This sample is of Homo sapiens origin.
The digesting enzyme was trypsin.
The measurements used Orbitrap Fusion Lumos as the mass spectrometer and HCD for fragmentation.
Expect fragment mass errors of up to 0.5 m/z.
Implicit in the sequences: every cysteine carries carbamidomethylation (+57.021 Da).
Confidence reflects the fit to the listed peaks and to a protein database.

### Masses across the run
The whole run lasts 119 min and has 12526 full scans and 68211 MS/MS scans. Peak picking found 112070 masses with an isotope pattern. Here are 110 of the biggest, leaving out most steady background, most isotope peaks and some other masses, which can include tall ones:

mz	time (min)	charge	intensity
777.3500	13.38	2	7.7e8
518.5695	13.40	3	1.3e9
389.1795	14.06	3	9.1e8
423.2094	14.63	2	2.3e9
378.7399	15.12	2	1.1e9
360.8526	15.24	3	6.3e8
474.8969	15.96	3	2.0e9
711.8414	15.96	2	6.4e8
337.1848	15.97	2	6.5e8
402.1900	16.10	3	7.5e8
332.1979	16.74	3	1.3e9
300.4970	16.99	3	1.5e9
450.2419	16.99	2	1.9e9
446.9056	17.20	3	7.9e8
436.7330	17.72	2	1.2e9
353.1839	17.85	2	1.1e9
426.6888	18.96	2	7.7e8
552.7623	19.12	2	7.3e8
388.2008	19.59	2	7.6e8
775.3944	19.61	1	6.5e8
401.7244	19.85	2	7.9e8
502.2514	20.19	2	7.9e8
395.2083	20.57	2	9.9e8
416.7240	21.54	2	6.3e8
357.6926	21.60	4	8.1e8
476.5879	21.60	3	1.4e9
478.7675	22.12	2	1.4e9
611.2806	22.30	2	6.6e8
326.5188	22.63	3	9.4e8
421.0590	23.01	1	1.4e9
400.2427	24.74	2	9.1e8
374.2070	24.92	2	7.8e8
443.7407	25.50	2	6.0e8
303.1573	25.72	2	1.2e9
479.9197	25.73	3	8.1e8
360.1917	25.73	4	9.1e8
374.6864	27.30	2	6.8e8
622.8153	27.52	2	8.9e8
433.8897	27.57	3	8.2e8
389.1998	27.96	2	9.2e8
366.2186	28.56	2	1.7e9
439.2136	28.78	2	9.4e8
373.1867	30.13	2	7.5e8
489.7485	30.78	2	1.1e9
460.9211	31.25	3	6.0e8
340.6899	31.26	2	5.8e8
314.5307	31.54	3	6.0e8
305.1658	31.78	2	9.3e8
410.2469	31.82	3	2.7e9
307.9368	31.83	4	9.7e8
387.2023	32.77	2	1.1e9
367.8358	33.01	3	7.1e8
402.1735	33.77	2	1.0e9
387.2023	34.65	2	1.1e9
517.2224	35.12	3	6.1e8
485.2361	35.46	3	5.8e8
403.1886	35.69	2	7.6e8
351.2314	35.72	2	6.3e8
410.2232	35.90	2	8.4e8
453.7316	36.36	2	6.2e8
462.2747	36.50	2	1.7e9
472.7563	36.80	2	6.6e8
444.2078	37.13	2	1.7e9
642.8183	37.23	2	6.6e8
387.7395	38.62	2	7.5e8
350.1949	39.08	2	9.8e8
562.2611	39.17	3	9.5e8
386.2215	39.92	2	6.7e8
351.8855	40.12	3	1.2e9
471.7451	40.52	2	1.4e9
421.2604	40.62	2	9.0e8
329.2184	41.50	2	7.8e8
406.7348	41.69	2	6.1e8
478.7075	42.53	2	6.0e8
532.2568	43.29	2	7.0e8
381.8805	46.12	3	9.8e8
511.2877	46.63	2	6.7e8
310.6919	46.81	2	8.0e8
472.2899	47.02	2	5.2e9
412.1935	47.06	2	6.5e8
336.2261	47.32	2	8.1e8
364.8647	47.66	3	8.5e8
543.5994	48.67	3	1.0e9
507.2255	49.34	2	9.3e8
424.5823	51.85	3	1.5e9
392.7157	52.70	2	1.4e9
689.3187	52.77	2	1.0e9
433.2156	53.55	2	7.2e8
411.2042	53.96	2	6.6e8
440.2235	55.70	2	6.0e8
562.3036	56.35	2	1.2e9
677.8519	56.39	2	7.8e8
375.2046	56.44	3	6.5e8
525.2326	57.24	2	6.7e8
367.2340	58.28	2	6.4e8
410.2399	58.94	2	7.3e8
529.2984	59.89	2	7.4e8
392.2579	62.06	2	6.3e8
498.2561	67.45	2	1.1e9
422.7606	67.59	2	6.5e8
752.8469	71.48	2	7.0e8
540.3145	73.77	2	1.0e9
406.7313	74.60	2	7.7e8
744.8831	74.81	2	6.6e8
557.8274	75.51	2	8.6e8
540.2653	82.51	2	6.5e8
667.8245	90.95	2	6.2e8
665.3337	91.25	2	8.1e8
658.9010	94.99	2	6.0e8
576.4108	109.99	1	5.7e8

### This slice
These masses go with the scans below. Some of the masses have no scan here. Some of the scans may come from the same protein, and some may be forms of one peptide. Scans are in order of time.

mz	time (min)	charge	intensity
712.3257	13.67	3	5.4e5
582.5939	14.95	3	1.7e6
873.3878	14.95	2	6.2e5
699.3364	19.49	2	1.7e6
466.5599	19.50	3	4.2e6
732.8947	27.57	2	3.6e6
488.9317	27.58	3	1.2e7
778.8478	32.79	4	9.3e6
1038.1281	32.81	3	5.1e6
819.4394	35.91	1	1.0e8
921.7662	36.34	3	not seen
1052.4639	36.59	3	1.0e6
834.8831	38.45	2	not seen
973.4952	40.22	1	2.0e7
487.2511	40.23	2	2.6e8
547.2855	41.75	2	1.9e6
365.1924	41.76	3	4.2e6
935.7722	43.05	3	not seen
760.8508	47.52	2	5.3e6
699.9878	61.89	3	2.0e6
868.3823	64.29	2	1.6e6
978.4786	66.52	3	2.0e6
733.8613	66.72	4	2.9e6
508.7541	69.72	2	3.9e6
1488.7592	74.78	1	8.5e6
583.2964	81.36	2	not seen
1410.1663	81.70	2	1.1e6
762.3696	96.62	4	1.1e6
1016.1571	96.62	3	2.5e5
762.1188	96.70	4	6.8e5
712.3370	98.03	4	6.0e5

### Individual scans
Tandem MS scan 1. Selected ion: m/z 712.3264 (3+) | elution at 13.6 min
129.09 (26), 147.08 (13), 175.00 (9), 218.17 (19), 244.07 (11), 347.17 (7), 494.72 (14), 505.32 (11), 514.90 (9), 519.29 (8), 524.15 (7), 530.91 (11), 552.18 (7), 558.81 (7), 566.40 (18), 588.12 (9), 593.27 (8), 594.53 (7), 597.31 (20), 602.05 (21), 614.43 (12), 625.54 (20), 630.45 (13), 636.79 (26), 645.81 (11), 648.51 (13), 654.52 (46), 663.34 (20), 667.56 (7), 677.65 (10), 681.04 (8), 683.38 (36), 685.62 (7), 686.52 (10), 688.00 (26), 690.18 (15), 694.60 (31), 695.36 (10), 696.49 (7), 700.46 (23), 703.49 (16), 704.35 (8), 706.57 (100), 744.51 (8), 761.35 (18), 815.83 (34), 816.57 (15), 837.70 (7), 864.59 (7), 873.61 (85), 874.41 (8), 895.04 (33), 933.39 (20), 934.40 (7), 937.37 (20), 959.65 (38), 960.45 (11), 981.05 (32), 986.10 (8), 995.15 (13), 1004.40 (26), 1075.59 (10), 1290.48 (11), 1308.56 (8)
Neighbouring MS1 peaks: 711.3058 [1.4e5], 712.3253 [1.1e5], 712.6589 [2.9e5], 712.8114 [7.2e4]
What each peak is:
- precursor-H2O^3, 706.57
- y17^2, 873.61
- y19^3, 654.52
- b19^2, 959.65
- y20^3, 683.38
- y16^2, 815.83
- b18^2, 895.04
- y19^2, 981.05
- y14^2, 694.60
- y13-H2O^2, 636.79
- y1-H2O, 129.09
- b14^2, 688.00
- y10, 1004.40
- b12^2, 602.05
- y18^2, 937.37
- b18^3, 597.31
- y9, 933.39
- y18^3, 625.54
- y2, 218.17
- y7, 761.35
- b11^2, 566.40
- b20^2, 995.15
- y1, 147.08
- b13^2, 630.45
- b10^2, 530.91
- b3-H2O, 244.07
- b5, 505.32
- y13^2, 645.81
- y13, 1290.48
- y11, 1075.59
- b2, 175.00
- y5, 519.29
- b20-H2O^2, 986.10
- y17-H2O^2, 864.59
- y9 iso1, 934.40
- y3, 347.17
- b17^2, 837.70
- b17^3, 558.81
Candidate: SSSKDSRPSQAAGDNQGDEAK
Est. probability: 99%
Source protein: Thyroid hormone receptor-associated protein 3 (THRAP3, Q9Y2W1)

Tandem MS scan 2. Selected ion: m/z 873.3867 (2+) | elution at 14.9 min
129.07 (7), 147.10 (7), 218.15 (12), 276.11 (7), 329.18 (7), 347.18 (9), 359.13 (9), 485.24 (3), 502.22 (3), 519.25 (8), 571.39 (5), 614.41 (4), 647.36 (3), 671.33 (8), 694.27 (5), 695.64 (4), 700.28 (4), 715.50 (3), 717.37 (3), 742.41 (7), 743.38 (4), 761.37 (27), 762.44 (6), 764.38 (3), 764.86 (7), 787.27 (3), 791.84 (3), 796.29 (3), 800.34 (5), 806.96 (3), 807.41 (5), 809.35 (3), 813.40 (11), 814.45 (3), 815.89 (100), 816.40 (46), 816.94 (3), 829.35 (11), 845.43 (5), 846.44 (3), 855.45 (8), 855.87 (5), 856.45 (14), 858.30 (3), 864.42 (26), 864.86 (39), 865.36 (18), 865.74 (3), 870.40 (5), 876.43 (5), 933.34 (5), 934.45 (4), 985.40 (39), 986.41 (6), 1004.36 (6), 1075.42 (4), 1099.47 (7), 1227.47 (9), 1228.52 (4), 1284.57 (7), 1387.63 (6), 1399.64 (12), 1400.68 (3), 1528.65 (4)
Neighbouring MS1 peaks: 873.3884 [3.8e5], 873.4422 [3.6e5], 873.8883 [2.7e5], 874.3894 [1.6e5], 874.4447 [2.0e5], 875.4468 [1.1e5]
Relative to scan 1, this peptide measures about 389.20 Da lighter. Shared peaks include scan 1's y3, y5, y7, y9, y10, y11, y14^2 and y16^2.
What each peak is:
- y16^2, 815.89
- precursor-H2O^2, 864.86
- b10, 985.40
- y7, 761.37
- y2, 218.15
- b14, 1399.64
- b8, 813.40
- b12, 1227.47
- b3, 359.13
- y3, 347.18
- y5, 519.25
- b6, 671.33
- b7, 742.41
- b11, 1099.47
- b13, 1284.57
- y1-H2O, 129.07
- y1, 147.10
- y3-H2O, 329.18
- y7 iso1, 762.44
- y10, 1004.36
- y14, 1387.63
- y8, 876.43
- b9, 870.40
- y14^2, 694.27
- y9, 933.34
- b15, 1528.65
- y11, 1075.42
- b12 iso1, 1228.52
- b8-NH3, 796.29
- b8 iso1, 814.45
- y8-H2O, 858.30
- b14 iso1, 1400.68
- y5-NH3, 502.22
- y6, 647.36
Candidate: DSRPSQAAGDNQGDEAK
Est. probability: 99%
Source protein: Thyroid hormone receptor-associated protein 3 (THRAP3, Q9Y2W1)

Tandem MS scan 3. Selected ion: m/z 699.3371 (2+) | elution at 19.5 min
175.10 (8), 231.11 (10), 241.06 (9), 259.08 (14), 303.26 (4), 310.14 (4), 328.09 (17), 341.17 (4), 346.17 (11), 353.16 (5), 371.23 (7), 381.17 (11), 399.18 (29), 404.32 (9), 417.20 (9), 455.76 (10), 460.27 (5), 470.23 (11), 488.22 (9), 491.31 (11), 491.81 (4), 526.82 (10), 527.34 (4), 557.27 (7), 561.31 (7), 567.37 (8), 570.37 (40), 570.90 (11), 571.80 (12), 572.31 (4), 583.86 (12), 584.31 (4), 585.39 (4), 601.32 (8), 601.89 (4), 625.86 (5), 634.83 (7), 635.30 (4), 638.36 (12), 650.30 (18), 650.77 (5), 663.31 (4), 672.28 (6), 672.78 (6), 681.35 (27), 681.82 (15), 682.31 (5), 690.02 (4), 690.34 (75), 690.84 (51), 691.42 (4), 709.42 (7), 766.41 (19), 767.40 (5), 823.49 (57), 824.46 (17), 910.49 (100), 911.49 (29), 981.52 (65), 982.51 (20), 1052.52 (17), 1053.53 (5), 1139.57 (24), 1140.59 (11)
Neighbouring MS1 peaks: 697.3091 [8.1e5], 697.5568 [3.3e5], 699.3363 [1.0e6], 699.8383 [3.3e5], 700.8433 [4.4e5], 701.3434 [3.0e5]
What each peak is:
- y9, 910.49
- precursor-H2O^2, 690.34
- y10, 981.52
- y8, 823.49
- y12^2, 570.37
- b4-H2O, 399.18
- y9 iso1, 911.49
- y12, 1139.57
- y10 iso1, 982.51
- y7, 766.41
- y11, 1052.52
- b3-H2O, 328.09
- y8 iso1, 824.46
- b2, 259.08
- y5, 638.36
- y10^2, 491.31
- y12 iso1, 1140.59
- b5-H2O, 470.23
- b3, 346.17
- y9^2, 455.76
- a2, 231.11
- y11^2, 526.82
- b4, 417.20
- b5, 488.22
- y3, 404.32
- b2-H2O, 241.06
- y1, 175.10
- y4, 567.37
- y13^2, 634.83
- y12-H2O^2, 561.31
- y6, 709.42
- b6-H2O, 557.27
- b8-NH3, 672.28
- y11 iso1, 1053.53
- y7 iso1, 767.40
- a5, 460.27
- y2, 303.26
Candidate: EESAASGGAAYTKR
Est. probability: 99%
Source protein: Thyroid hormone receptor-associated protein 3 (THRAP3, Q9Y2W1)

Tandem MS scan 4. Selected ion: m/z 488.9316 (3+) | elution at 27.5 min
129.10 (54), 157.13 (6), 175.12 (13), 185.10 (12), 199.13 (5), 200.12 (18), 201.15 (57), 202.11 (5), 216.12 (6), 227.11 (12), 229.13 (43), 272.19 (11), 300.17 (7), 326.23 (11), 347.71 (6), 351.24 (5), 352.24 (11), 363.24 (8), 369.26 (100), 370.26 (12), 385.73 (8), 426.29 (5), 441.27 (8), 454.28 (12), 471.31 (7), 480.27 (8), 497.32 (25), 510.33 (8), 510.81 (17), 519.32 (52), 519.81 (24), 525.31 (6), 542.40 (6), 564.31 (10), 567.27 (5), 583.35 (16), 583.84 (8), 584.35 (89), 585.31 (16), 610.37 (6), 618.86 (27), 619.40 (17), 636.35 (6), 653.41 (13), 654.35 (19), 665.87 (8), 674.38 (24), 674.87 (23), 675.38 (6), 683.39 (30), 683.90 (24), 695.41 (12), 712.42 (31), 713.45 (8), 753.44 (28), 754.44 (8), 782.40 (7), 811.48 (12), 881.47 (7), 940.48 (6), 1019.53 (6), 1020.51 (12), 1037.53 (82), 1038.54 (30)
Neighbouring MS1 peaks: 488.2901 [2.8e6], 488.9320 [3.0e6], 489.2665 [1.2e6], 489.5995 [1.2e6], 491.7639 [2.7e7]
What each peak is:
- y3, 369.26
- y5, 584.35
- y9, 1037.53
- a2, 201.15
- y9^2, 519.32
- b2, 229.13
- y6, 712.42
- y12^2, 683.39
- y9 iso1, 1038.54
- b7, 753.44
- y11^2, 618.86
- y4, 497.32
- y12-H2O^2, 674.38
- b6, 654.35
- y5 iso1, 585.31
- y10^2, 583.35
- y1, 175.12
- y3 iso1, 370.26
- y9-NH3, 1020.51
- y7, 811.48
- y3^2, 185.10
- y6-NH3, 695.41
- y2, 272.19
- y3-NH3, 352.24
- b8^2, 441.27
- y4-NH3, 480.27
- b7 iso1, 754.44
- y6 iso1, 713.45
- y9-H2O^2, 510.33
- b8, 881.47
- b3, 300.17
- y6-H2O^2, 347.71
- y1-H2O, 157.13
- y8, 940.48
- y9-H2O, 1019.53
- b5, 525.31
- b6-H2O, 636.35
- y5-NH3, 567.27
- y3-H2O, 351.24
Candidate: VEAKPEVQSQPPR
Est. probability: 99%
Source protein: Ras GTPase-activating protein-binding protein 2 (G3BP2, Q9UN86)

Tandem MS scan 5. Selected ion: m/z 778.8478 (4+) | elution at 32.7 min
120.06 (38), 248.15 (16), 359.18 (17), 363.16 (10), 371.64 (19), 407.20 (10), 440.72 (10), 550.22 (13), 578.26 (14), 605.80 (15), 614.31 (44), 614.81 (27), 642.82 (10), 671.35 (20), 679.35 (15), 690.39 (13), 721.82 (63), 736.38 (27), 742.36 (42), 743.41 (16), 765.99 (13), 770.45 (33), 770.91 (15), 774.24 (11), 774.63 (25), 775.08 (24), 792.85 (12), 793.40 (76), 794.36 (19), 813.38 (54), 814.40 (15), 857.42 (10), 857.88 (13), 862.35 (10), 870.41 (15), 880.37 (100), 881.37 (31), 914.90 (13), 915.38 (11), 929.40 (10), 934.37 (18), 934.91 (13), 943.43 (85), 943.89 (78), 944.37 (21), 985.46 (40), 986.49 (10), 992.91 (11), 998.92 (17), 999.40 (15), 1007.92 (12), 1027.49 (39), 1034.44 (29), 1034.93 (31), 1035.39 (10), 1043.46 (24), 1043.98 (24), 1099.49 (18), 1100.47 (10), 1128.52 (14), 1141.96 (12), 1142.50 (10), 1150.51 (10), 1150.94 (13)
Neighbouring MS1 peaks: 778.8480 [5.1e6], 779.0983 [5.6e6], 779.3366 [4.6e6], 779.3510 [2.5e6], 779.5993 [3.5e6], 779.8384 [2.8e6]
Against scan 2, this peptide measures about 1366.60 Da heavier. Recurring here: scan 2's b3, b6, b7, b8, b9, b10 and b11.
What each peak is:
- y9, 880.37
- y18^2, 943.43
- y8, 793.40
- b8, 813.38
- b12^2, 614.31
- b7, 742.36
- b10, 985.46
- y10, 1027.49
- immonium F, 120.06
- y9 iso1, 881.37
- b20-H2O^2, 1034.44
- y7, 736.38
- b20^2, 1043.46
- b6, 671.35
- b7^2, 371.64
- y8 iso1, 794.36
- b11, 1099.49
- b3, 359.18
- y2, 248.15
- b7 iso1, 743.41
- b8 iso1, 814.40
- y6, 679.35
- b9, 870.41
- y11, 1128.52
- y5, 578.26
- y17^2, 914.90
- b11^2, 550.22
- y15^2, 792.85
- b19^2, 992.91
- b8^2, 407.20
- y16^2 or y25^3, 857.42
- y9^2, 440.72
- b11 iso1, 1100.47
- y3, 363.16
- b13^2, 642.82
- b18^2, 929.40
- y22^2, 1150.51
- b10 iso1, 986.49
Candidate: DSRPSQAAGDNQGDEAKEQTFSGGTSQDTK
Est. probability: 99%
Source protein: Thyroid hormone receptor-associated protein 3 (THRAP3, Q9Y2W1)

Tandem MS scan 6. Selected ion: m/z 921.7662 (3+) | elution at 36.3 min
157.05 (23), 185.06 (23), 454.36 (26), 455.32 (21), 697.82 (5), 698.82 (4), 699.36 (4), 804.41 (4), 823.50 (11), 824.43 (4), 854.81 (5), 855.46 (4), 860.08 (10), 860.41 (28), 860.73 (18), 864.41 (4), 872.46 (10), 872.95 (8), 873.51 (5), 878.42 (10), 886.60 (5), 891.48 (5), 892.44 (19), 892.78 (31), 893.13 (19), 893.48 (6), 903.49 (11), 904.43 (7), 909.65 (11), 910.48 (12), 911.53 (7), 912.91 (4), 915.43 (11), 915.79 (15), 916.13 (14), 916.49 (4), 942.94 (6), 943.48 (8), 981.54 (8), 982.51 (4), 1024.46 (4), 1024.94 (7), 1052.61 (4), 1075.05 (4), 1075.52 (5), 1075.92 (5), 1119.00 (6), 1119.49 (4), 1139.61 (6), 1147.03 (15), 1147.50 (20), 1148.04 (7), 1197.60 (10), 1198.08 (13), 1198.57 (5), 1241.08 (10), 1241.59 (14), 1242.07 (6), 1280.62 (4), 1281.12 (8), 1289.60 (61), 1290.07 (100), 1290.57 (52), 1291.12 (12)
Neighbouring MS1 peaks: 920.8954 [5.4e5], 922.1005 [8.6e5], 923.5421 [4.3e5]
What each peak is:
- y26^2, 1290.07
- y27^3, 892.78
- a2 or y1-H2O, 157.05
- b2, 185.06
- y23^2, 1147.50
- precursor-H2O^3, 915.79
- y9, 910.48
- y8, 823.50
- y26^3, 860.08
- y24^2, 1197.60
- y25^2, 1241.08
- b9, 878.42
- y10, 981.54
- y9 iso1, 911.53
- y19^2, 942.94
- y12, 1139.61
- b18^2, 891.48
- y20^2, 1024.46
- y26-H2O^2, 1280.62
- y11, 1052.61
- y8 iso1, 824.43
- y14^2, 699.36
- y21^2, 1075.05
- y10 iso1, 982.51
Candidate: SPPSTGSTYGSSQKEESAASGGAAYTKR as its M+1 isotope
Est. probability: 80%
Lower-ranked matches: SPPSTGSTYGSSQ(deam)KEESAASGGAAYTKR, probability 5%
Source protein: Thyroid hormone receptor-associated protein 3 (THRAP3, Q9Y2W1)

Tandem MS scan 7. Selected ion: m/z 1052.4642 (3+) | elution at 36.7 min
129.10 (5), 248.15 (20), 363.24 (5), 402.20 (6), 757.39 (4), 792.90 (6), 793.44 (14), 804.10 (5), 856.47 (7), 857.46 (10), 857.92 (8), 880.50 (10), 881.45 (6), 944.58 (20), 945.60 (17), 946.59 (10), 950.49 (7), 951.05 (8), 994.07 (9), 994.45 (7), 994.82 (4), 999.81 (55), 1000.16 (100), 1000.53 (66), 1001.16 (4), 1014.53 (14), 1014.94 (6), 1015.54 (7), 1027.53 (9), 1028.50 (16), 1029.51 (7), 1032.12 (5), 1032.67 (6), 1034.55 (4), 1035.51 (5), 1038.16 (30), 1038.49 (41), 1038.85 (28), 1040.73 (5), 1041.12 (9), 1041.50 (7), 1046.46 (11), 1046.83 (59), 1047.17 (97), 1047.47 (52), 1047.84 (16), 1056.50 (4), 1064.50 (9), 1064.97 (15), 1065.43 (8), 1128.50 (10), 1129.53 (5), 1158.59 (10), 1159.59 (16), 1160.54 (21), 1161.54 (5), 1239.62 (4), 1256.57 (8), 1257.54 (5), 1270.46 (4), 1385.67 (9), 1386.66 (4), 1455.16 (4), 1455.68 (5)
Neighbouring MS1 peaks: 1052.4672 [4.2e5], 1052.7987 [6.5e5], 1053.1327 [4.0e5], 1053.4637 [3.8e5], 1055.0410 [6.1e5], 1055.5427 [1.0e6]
What each peak is: none
Candidate: unknown

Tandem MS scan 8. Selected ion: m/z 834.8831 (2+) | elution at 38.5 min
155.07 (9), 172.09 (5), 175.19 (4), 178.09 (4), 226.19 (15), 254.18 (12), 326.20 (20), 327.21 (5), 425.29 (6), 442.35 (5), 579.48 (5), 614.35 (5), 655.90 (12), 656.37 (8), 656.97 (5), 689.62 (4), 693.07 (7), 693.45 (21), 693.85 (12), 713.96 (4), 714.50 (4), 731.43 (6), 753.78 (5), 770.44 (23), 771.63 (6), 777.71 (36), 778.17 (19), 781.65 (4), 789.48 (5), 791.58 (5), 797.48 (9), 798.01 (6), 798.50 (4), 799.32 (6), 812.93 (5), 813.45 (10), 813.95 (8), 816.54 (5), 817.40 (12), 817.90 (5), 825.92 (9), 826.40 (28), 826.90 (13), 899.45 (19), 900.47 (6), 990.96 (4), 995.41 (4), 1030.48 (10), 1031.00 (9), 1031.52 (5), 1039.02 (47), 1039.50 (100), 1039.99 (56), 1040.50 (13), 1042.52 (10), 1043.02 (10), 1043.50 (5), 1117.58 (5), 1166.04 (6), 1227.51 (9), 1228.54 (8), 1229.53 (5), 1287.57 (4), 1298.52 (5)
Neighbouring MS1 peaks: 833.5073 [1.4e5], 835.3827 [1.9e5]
What each peak is:
- y6, 770.44
- b9, 899.45
- y11, 1227.51
- precursor-H2O^2, 825.92
- y11 iso1, 1228.54
- b9 iso1, 900.47
- b4-NH3, 425.29
- y6 iso1, 771.63
- b6-NH3, 579.48
- y12, 1298.52
- y11^2, 614.35
- b4, 442.35
- y1, 175.19
Candidate: LRTAPGMGDQSGCYR
Est. probability: 90%
Source protein: RNA-binding protein 4 (RBM4, Q9BWF3) (or a close relative)

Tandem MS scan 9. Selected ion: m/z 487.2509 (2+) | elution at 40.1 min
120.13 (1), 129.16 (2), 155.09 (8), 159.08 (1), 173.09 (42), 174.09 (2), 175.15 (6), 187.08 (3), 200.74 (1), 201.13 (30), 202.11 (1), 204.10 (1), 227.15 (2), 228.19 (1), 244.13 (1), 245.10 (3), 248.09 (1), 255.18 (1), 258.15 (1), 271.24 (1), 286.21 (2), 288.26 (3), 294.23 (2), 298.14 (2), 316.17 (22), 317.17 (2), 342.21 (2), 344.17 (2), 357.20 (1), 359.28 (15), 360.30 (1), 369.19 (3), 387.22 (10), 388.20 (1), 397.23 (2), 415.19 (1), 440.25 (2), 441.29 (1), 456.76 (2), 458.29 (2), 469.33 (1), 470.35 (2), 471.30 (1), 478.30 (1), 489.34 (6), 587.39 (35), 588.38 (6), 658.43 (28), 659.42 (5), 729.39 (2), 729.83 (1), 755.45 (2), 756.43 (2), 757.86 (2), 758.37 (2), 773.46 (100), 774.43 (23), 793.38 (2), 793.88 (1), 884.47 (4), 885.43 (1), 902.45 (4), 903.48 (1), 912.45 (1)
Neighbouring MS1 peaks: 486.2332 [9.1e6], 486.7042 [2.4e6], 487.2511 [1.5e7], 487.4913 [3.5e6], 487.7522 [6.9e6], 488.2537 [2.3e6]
What each peak is:
- y7, 773.46
- a2, 173.09
- y5, 587.39
- b2, 201.13
- y6, 658.43
- y7 iso1, 774.43
- b3, 316.17
- y3, 359.28
- b4, 387.22
- y1, 175.15
- y5 iso1, 588.38
- y6 iso1, 659.42
- y8, 902.45
- y8-H2O, 884.47
- b4-H2O, 369.19
- y2, 288.26
- y4-H2O, 470.35
- b3-H2O, 298.14
- y7-H2O, 755.45
- b4 iso1, 388.20
- y3 iso1, 360.30
- y8 iso1, 903.48
Candidate: AEDAVEAIR
Est. probability: 99%
Source protein: RNA-binding protein 4 (RBM4, Q9BWF3) (or a close relative)

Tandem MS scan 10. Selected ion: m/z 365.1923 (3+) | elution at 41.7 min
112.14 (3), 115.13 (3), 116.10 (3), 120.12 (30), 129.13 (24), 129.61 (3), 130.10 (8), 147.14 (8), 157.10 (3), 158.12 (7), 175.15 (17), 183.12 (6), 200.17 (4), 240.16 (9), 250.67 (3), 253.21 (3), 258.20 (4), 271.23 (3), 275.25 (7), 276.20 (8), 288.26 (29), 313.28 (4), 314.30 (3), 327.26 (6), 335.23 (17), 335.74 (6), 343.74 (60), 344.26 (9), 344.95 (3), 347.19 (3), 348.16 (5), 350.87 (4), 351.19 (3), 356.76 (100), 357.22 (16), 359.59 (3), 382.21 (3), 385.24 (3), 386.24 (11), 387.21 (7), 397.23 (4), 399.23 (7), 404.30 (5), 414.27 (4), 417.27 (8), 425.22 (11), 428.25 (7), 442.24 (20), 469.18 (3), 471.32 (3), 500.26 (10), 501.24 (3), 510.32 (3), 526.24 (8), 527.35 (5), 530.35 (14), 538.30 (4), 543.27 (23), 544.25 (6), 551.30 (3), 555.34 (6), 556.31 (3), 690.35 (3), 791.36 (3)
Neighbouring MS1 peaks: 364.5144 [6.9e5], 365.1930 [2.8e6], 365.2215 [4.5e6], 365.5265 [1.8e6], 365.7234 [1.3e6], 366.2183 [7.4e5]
What each peak is:
- immonium F, 120.12
- a1 or y1-H2O, 129.13
- b4, 543.27
- y3-H2O, 386.24
- b4-NH3, 526.24
- y4^2, 276.20
- y1, 147.14
- b3, 428.25
- y2, 275.25
- b4 iso1, 544.25
- y3, 404.30
- b2, 313.28
- y4, 551.30
- b5, 690.35
Candidate: (carb)-LRDDFEKK
Est. probability: 85%
Source protein: Thyroid hormone receptor-associated protein 3 (THRAP3, Q9Y2W1)

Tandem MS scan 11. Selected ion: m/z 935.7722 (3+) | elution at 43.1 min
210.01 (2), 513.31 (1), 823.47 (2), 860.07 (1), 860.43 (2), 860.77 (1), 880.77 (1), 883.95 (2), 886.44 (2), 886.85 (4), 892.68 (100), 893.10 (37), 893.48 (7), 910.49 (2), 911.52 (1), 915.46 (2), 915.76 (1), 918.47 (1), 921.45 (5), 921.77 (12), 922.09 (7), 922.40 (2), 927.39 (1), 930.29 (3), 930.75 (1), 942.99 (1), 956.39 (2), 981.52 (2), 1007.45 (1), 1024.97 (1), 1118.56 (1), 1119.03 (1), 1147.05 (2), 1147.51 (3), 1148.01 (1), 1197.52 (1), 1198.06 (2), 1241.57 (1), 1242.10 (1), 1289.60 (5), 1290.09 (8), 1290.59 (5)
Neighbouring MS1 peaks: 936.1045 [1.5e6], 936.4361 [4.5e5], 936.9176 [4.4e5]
What each peak is:
- y27^3, 892.68
- y26^2, 1290.09
- b9, 921.45
- y23^2, 1147.51
- y9, 910.49
- y26^3, 860.43
- y9 iso1, 911.52
Candidate: (carb)-SPPSTGSTYGSSQKEESAASGGAAYTKR
Est. probability: 40%
Source protein: Thyroid hormone receptor-associated protein 3 (THRAP3, Q9Y2W1), if the peptide is right

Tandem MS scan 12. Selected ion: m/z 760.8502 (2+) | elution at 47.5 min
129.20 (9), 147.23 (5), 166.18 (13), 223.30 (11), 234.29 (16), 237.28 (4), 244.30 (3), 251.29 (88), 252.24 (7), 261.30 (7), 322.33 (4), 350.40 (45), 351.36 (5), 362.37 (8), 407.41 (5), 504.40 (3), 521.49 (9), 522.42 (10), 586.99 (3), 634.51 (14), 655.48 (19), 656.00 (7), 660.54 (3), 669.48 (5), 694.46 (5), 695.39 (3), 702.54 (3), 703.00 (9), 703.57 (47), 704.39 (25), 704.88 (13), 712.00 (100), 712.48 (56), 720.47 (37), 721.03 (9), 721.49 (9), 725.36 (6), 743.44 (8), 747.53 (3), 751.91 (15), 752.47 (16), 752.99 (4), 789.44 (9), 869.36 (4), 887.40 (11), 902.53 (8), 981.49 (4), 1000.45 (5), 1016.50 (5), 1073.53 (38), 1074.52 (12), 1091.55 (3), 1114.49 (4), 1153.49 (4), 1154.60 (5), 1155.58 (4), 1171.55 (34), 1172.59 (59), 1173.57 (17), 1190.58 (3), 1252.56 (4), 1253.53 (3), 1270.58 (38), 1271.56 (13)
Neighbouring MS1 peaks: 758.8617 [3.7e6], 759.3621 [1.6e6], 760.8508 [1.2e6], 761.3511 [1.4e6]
What each peak is:
- precursor-H3PO4^2, 712.00
- b2, 251.29
- y11-H3PO4, 1172.59
- b7-H3PO4, 703.57
- b3, 350.40
- y10-H3PO4, 1073.53
- y11, 1270.58
- y6, 720.47
- y10, 1171.55
- b7-H3PO4 iso1, 704.39
- y12-H3PO4^2, 655.48
- y11-H3PO4 iso1, 1173.57
- b2-NH3, 234.29
- precursor-H2O^2, 751.91
- b6, 634.51
- y11 iso1, 1271.56
- y10-H3PO4 iso1, 1074.52
- a2, 223.30
- y7, 887.40
- y4, 522.42
- b5, 521.49
- y7-H3PO4, 789.44
- y1-H2O, 129.20
- y3, 362.37
- y8-H3PO4, 902.53
- y2, 261.30
- y9-H3PO4, 1016.50
- y10-NH3, 1154.60
- y1, 147.23
- b4, 407.41
- y8, 1000.45
- b3 iso1, 351.36
- a3, 322.33
- y9, 1114.49
- y10-NH3 iso1, 1155.58
- y11-H2O, 1252.56
- y10-H2O, 1153.49
- y7-H2O, 869.36
- b9-H2O, 981.49
- y6-H2O, 702.54
- y2-NH3, 244.30
- y11-H2O iso1, 1253.53
Candidate: LHVGNIS(ph)PTCTNK
Est. probability: 98%
Source protein: RNA-binding protein 4 (RBM4, Q9BWF3)

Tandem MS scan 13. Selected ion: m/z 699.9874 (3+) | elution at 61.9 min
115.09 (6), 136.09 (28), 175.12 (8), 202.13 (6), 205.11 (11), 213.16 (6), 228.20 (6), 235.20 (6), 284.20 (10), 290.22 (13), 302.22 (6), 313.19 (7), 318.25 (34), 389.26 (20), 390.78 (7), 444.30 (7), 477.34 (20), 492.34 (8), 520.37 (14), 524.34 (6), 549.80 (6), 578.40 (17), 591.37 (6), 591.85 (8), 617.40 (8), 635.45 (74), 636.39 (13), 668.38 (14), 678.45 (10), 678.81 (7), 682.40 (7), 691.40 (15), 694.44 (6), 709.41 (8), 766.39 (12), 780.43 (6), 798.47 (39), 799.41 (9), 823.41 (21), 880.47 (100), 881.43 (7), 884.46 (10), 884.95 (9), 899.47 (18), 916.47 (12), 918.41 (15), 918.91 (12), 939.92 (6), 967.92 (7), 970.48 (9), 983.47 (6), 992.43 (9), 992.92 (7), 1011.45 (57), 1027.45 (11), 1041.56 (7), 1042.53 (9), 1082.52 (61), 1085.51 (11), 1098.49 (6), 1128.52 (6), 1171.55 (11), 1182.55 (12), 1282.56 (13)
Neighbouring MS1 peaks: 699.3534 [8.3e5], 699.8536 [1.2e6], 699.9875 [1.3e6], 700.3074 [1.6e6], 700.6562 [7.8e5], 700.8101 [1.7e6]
What each peak is:
- y7, 635.45
- y8, 798.47
- y7^2, 318.25
- immonium Y, 136.09
- y5, 477.34
- y9, 899.47
- y6, 578.40
- y7 iso1, 636.39
- y12, 1182.55
- b8, 916.47
- b18^2, 918.91
- y11, 1085.51
- y17^2, 884.46
- y19^2, 992.43
- y8 iso1, 799.41
- y10, 970.48
- y7-H2O, 617.40
- y1, 175.12
- b3-H2O, 313.19
- b10, 1128.52
- b1, 115.09
- y8-H2O, 780.43
- b11-H2O^2, 591.37
- y19-H2O^2, 983.47
- b2, 202.13
Candidate: (carb)-ASESSKPWPDATYGTGSASR
Est. probability: 80%
Source protein: Thyroid hormone receptor-associated protein 3 (THRAP3, Q9Y2W1), if the peptide is right

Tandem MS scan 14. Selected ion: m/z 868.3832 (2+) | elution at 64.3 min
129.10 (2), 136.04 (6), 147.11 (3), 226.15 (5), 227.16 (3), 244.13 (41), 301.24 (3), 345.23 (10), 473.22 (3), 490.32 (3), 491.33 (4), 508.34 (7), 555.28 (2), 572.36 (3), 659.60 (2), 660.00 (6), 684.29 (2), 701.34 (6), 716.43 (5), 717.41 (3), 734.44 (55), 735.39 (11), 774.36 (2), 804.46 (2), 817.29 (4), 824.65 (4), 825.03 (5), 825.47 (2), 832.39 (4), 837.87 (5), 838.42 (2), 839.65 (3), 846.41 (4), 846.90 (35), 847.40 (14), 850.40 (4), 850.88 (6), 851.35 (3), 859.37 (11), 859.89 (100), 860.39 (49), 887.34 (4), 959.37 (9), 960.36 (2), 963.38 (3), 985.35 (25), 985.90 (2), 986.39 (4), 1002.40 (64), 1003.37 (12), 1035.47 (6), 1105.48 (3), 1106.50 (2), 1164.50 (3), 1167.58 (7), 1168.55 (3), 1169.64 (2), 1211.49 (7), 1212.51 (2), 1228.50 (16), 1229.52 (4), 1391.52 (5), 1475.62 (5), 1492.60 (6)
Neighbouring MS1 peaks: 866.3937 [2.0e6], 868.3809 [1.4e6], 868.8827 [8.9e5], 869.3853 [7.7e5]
What each peak is:
- b7, 1002.40
- y6, 734.44
- y2, 244.13
- b7-NH3, 985.35
- b9, 1228.50
- b7 iso1, 1003.37
- y6 iso1, 735.39
- y3, 345.23
- b9-NH3, 1211.49
- y4, 508.34
- b11, 1492.60
- immonium Y, 136.04
- b5, 701.34
- y8, 1035.47
- y2-H2O, 226.15
- b10, 1391.52
- y6-H2O, 716.43
- b11-NH3, 1475.62
- b6, 887.34
- b9 iso1, 1229.52
- y7-NH3, 832.39
- y4-NH3, 491.33
- y1, 147.11
- y4-H2O, 490.32
- b4, 572.36
- y9, 1164.50
- y1-H2O, 129.10
- b4-NH3, 555.28
- b9-NH3 iso1, 1212.51
- b5-NH3, 684.29
Candidate: (carb)-NREEEWDPEYTPK
Est. probability: 45%
Source protein: Thyroid hormone receptor-associated protein 3 (THRAP3, Q9Y2W1), if the peptide is right

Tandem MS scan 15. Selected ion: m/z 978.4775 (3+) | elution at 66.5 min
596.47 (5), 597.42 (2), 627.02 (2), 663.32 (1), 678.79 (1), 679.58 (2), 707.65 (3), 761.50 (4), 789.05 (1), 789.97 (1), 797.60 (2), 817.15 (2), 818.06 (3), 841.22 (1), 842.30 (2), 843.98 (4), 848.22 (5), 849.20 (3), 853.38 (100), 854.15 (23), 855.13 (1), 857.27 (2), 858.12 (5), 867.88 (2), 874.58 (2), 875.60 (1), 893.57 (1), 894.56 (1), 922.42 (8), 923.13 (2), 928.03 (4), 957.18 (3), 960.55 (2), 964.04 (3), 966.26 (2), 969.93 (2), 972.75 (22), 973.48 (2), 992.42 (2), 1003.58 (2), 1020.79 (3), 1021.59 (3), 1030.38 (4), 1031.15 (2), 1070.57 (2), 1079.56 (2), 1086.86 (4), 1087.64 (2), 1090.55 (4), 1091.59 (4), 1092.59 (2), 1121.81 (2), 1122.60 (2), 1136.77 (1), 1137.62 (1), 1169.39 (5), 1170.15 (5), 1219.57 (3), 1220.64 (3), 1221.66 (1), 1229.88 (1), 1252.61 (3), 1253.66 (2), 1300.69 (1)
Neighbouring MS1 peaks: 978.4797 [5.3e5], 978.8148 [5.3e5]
What each peak is: none
Candidate: no confident match

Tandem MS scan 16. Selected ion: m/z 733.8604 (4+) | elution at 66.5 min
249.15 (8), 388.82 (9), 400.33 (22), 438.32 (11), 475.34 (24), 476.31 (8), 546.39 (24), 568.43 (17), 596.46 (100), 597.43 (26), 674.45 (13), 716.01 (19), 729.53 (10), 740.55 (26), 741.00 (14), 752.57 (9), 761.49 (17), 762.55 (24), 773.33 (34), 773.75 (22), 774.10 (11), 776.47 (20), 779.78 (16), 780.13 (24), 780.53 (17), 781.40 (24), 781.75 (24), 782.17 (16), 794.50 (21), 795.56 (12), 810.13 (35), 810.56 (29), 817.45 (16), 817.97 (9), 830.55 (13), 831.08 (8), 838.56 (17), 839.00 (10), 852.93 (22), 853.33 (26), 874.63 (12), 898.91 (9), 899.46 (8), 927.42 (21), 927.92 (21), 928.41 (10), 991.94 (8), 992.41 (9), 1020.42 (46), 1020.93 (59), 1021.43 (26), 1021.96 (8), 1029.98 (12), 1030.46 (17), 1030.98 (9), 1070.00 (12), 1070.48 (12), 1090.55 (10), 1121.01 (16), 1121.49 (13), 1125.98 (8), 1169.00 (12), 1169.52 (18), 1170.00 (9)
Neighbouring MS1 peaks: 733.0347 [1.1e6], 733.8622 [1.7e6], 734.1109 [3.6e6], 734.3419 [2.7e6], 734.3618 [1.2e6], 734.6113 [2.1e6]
What each peak is:
- b6, 596.46
- y20^2, 1020.93
- b6 iso1, 597.43
- y5, 475.34
- y6, 546.39
- b4, 400.33
- y18^2, 927.42
- b8, 794.50
- b8-H2O, 776.47
- y8, 761.49
- a6, 568.43
- y16^2, 817.45
- y7, 674.45
- y9, 874.63
- b20^2, 1029.98
- b8 iso1, 795.56
- y21^2, 1070.00
- precursor-H2O^4, 729.53
- y11, 1090.55
- y17^2, 898.91
- y5 iso1, 476.31
- y19^2, 991.94
Candidate: RATAPVPTVGEGYGYGHESELSQASAAAR
Est. probability: 99%
Source protein: RNA-binding protein 4 (RBM4, Q9BWF3)

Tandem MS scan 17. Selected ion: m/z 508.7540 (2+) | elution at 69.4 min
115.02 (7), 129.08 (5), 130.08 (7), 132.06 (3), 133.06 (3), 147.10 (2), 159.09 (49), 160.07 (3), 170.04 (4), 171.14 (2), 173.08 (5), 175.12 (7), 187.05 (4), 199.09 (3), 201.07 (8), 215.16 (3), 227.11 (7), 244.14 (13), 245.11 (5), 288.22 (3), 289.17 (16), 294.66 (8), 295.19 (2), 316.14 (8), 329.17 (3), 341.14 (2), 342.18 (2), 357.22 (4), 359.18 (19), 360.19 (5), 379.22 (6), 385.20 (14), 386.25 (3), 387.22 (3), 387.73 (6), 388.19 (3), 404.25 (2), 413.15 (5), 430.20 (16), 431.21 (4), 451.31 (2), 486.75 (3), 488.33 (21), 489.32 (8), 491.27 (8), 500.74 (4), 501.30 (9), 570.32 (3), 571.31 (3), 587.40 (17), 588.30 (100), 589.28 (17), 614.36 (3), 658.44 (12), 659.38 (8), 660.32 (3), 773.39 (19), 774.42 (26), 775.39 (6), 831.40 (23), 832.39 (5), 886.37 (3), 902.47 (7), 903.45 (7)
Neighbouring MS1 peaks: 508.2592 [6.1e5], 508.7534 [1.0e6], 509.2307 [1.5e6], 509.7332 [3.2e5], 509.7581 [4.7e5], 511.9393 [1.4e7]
Relative to scan 9, this peptide measures about 43.01 Da heavier. Shared peaks include scan 9's y1, y2, y5, y6, y7 and y8. Shifted by that mass: that scan's b2 to 244.14, b4 to 430.20.
What each peak is:
- y4, 488.33
- y7, 773.39
- b3 or y3, 359.18
- y5, 587.40
- b4, 430.20
- b2, 244.14
- y6, 658.44
- a5, 501.30
- y4 iso1, 489.32
- y1, 175.12
- y8, 902.47
- b1, 115.02
- b4 iso1, 431.21
- y7^2, 387.22
- y2, 288.22
- y5-NH3, 570.32
- b3-H2O, 341.14
Candidate: (carb)-AEDAVEAIR
Est. probability: 85%
Source protein: RNA-binding protein 4 (RBM4, Q9BWF3) (or a close relative)

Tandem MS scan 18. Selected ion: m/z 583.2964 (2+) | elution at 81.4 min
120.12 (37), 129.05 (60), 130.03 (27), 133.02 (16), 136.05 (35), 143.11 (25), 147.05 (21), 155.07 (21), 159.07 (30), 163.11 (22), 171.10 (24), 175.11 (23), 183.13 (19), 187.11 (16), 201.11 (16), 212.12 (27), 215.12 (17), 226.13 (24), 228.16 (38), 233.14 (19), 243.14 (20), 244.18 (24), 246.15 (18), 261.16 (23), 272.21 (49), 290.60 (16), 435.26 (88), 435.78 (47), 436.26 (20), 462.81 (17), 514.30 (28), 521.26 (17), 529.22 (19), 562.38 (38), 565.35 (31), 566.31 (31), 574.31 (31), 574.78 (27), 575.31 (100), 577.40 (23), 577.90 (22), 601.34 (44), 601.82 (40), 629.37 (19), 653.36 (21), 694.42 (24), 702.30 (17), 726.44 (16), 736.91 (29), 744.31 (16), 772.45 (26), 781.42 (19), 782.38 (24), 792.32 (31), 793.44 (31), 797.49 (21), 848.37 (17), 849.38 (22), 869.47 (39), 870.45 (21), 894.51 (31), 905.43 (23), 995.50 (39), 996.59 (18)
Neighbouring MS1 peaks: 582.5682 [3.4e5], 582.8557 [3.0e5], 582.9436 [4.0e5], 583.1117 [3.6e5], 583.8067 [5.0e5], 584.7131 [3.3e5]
What each peak is: none
Candidate: unidentified

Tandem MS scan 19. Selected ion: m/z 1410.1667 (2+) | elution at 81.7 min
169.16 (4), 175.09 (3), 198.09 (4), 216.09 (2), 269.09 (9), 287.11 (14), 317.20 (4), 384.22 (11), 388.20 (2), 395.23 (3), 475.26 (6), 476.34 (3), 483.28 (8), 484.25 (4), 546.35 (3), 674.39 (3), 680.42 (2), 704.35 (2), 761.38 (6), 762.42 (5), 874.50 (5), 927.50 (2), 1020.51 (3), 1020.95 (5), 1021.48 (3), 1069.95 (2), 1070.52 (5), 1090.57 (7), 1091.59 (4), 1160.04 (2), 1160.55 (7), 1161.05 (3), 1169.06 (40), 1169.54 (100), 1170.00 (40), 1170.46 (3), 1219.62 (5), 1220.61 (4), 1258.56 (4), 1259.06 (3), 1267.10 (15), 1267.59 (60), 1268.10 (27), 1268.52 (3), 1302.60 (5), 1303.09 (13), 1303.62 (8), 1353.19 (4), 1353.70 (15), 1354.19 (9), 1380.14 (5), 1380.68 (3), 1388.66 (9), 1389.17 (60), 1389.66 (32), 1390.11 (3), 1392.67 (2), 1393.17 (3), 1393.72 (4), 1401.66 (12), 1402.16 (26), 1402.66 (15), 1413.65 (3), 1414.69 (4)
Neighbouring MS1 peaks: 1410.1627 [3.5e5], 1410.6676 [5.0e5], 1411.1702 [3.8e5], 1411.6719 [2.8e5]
Relative to scan 16, the neutral mass is about 113.09 Da lighter. Shared peaks include that scan's y5, y6, y7, y8, y9, y11, y18^2 and y20^2. Shifted by that mass: that scan's b4 to 287.11 (b3 here), b6 to 483.28 (b5 here).
What each peak is:
- y23^2, 1169.54
- y25^2, 1267.59
- b3, 287.11
- y26^2, 1303.09
- b4, 384.22
- b3-H2O, 269.09
- b14-H2O, 1388.66
- b5, 483.28
- y11, 1090.57
- y5, 475.26
- y8, 761.38
- y12, 1219.62
- y9, 874.50
- y27^2, 1353.19
- y11 iso1, 1091.59
- y3, 317.20
- y12 iso1, 1220.61
- b2-H2O, 198.09
- y6, 546.35
- y20^2, 1020.51
- y14, 1413.65
- y1, 175.09
- y7, 674.39
- b2, 216.09
- y4, 388.20
- y18^2, 927.50
Candidate: (carb)-ATAPVPTVGEGYGYGHESELSQASAAAR
Est. probability: 85%
Source protein: RNA-binding protein 4 (RBM4, Q9BWF3)

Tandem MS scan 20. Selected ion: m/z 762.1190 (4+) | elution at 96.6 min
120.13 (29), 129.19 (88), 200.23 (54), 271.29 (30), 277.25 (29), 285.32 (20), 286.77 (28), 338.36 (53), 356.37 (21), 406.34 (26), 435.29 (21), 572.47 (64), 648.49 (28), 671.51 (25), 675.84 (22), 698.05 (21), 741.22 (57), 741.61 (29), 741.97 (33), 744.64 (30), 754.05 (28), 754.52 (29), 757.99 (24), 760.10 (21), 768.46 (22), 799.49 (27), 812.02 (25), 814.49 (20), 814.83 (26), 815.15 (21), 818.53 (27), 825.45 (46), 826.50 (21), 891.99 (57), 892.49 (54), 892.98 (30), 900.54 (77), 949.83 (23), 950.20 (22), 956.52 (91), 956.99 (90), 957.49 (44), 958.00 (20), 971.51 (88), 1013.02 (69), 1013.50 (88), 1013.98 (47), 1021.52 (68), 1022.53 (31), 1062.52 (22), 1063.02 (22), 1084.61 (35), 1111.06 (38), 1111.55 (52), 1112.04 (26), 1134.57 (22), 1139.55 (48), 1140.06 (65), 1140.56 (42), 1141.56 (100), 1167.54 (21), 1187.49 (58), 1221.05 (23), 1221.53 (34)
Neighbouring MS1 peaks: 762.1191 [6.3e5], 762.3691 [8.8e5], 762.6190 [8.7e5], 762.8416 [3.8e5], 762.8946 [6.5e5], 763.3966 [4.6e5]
What each peak is:
- y15^2, 956.52
- y22^3, 900.54
- y16^2, 1013.02
- b9, 1021.52
- y4, 572.47
- y18^3, 741.22
- y14^2, 891.99
- b2, 200.23
- y19^2, 1139.55
- b7, 825.45
- y18^2, 1111.06
- y20^2, 1221.53
- b9 iso1, 1022.53
- y12^2, 754.52
- immonium F, 120.13
- y4^2, 286.77
- y10^2, 648.49
- y6, 818.53
- y20^3, 814.83
- y13^2, 812.02
- y5, 671.51
- precursor-H2O^4, 757.99
- y23^3, 949.83
- y16^3, 675.84
- b10, 1134.57
- b6, 768.46
- y17^2, 1062.52
- y11^2, 698.05
- y3, 435.29
- y9, 1167.54
Candidate: AKFEEYGPVIECDIVKDYAFVHMER
Est. probability: 99%
Source protein: RNA-binding protein 4 (RBM4, Q9BWF3) (or a close relative)

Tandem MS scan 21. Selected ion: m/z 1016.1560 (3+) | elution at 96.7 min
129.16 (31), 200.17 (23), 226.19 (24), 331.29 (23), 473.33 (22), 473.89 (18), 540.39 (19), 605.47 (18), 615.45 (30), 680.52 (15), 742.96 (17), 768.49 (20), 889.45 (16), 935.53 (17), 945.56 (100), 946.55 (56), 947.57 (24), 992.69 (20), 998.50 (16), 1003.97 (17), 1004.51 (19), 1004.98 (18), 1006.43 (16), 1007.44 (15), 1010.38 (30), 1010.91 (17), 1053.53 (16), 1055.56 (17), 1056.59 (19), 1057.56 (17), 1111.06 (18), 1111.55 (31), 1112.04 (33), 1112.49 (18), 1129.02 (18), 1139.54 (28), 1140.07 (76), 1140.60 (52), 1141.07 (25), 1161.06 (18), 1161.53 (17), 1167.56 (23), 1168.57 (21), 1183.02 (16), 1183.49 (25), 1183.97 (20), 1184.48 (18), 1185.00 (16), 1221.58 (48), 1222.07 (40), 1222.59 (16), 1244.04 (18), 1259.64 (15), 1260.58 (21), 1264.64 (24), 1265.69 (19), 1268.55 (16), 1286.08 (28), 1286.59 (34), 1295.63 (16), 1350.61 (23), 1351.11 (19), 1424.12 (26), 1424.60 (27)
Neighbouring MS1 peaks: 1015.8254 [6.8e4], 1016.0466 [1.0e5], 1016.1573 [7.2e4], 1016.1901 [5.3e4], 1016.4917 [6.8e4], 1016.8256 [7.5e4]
What each peak is:
- y20^2, 1221.58
- y21^2, 1286.08
- y19^2, 1139.54
- y23^2, 1424.12
- y22^2, 1350.61
- y9, 1167.56
- b2, 200.17
- y9 iso1, 1168.57
- b6, 768.49
- b5, 605.47
- y18^2, 1111.06
- y7, 889.45
- y10, 1295.63
Candidate: AKFEEYGPVIECDIVKDYAFVHMER as its M+1 isotope
Est. probability: 85%
Source protein: RNA-binding protein 4 (RBM4, Q9BWF3) (or a close relative)

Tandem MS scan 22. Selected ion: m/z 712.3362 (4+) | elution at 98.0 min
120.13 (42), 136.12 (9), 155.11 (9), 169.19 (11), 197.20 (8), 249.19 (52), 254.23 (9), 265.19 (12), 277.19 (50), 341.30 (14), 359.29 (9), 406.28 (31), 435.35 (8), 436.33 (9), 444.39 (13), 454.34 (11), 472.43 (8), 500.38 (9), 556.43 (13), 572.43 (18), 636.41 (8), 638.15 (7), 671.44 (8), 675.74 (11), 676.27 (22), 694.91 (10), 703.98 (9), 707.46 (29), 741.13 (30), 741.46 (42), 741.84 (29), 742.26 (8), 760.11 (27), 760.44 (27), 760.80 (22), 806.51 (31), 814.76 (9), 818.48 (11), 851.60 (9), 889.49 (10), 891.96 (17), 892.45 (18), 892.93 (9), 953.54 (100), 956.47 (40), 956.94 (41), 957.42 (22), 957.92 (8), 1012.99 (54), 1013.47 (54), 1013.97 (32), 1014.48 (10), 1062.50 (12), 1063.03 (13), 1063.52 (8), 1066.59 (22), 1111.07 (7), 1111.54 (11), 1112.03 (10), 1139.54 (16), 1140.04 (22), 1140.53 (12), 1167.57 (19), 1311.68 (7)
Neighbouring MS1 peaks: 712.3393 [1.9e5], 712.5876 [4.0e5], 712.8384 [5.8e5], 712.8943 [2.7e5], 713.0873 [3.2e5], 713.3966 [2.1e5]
Against scan 20, the neutral mass is about 199.13 Da lighter. Shared peaks include that scan's y14^2, y15^2, y16^2, y17^2, y18^2, y18^3, y19^2 and y20^3.
What each peak is:
- y16^2, 1012.99
- a2, 249.19
- b2, 277.19
- y18^3, 741.46
- immonium F, 120.13
- y15^2, 956.47
- b3, 406.28
- y19^3, 760.44
- y19^2, 1140.04
- y9, 1167.57
- y4, 572.43
- y14^2, 891.96
- y17^2, 1062.50
- y18^2, 1111.54
- y6, 818.48
- y7, 889.49
- immonium Y, 136.12
- y20^3, 814.76
- y5, 671.44
- y3, 435.35
- y15^3, 638.15
- a11, 1311.68
Candidate: FEEYGPVIECDIVKDYAFVHMER
Est. probability: 99%
Source protein: RNA-binding protein 4 (RBM4, Q9BWF3) (or a close relative)

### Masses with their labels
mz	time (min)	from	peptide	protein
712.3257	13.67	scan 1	SSSKDSRPSQAAGDNQGDEAK	THRAP3
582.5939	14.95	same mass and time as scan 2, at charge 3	DSRPSQAAGDNQGDEAK	THRAP3
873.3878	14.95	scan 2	DSRPSQAAGDNQGDEAK	THRAP3
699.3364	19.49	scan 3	EESAASGGAAYTKR	THRAP3
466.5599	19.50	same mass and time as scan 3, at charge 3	EESAASGGAAYTKR	THRAP3
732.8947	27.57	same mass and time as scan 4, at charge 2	VEAKPEVQSQPPR	G3BP2
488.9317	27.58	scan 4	VEAKPEVQSQPPR	G3BP2
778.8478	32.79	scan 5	DSRPSQAAGDNQGDEAKEQTFSGGTSQDTK	THRAP3
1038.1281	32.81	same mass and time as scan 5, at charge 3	DSRPSQAAGDNQGDEAKEQTFSGGTSQDTK	THRAP3
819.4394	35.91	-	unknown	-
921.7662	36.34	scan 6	SPPSTGSTYGSSQKEESAASGGAAYTKR as its M+1 isotope (uncertain)	THRAP3
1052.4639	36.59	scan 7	unknown	-
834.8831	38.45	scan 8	LRTAPGMGDQSGCYR	RBM4 (or a close relative)
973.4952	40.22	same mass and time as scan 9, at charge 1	AEDAVEAIR	RBM4 (or a close relative)
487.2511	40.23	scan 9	AEDAVEAIR	RBM4 (or a close relative)
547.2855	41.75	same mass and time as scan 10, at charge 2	(carb)-LRDDFEKK	THRAP3
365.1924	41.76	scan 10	(carb)-LRDDFEKK	THRAP3
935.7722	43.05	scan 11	(carb)-SPPSTGSTYGSSQKEESAASGGAAYTKR (only a guess)	THRAP3, if the peptide is right
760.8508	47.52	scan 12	LHVGNIS(ph)PTCTNK	RBM4
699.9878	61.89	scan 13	(carb)-ASESSKPWPDATYGTGSASR (uncertain)	THRAP3, if the peptide is right
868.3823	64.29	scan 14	(carb)-NREEEWDPEYTPK (only a guess)	THRAP3, if the peptide is right
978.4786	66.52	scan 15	unknown	-
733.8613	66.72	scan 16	RATAPVPTVGEGYGYGHESELSQASAAAR	RBM4
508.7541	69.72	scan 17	(carb)-AEDAVEAIR	RBM4 (or a close relative)
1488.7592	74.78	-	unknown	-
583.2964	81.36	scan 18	unknown	-
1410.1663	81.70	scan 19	(carb)-ATAPVPTVGEGYGYGHESELSQASAAAR	RBM4
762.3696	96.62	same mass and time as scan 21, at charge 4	AKFEEYGPVIECDIVKDYAFVHMER as its M+1 isotope	RBM4 (or a close relative)
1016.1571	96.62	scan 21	AKFEEYGPVIECDIVKDYAFVHMER as its M+1 isotope	RBM4 (or a close relative)
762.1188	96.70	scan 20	AKFEEYGPVIECDIVKDYAFVHMER	RBM4 (or a close relative)
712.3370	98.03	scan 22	FEEYGPVIECDIVKDYAFVHMER	RBM4 (or a close relative)

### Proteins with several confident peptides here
- Scans 1, 2, 3, 5, 6 and 10: 6 peptides of Thyroid hormone receptor-associated protein 3 (THRAP3, Q9Y2W1). These scans cover residues 182-215, 320-347 and 414-421 of its 955 residues. Scans 11, 13 and 14 may belong here too.
- Scans 8, 9, 12, 16, 17, 19, 20, 21 and 22: 7 peptides of RNA-binding protein 4 (RBM4, Q9BWF3). These scans cover residues 80-92, 96-129, 150-164 and 313-341 of its 364 residues. 4 of the peptides could also come from a close relative.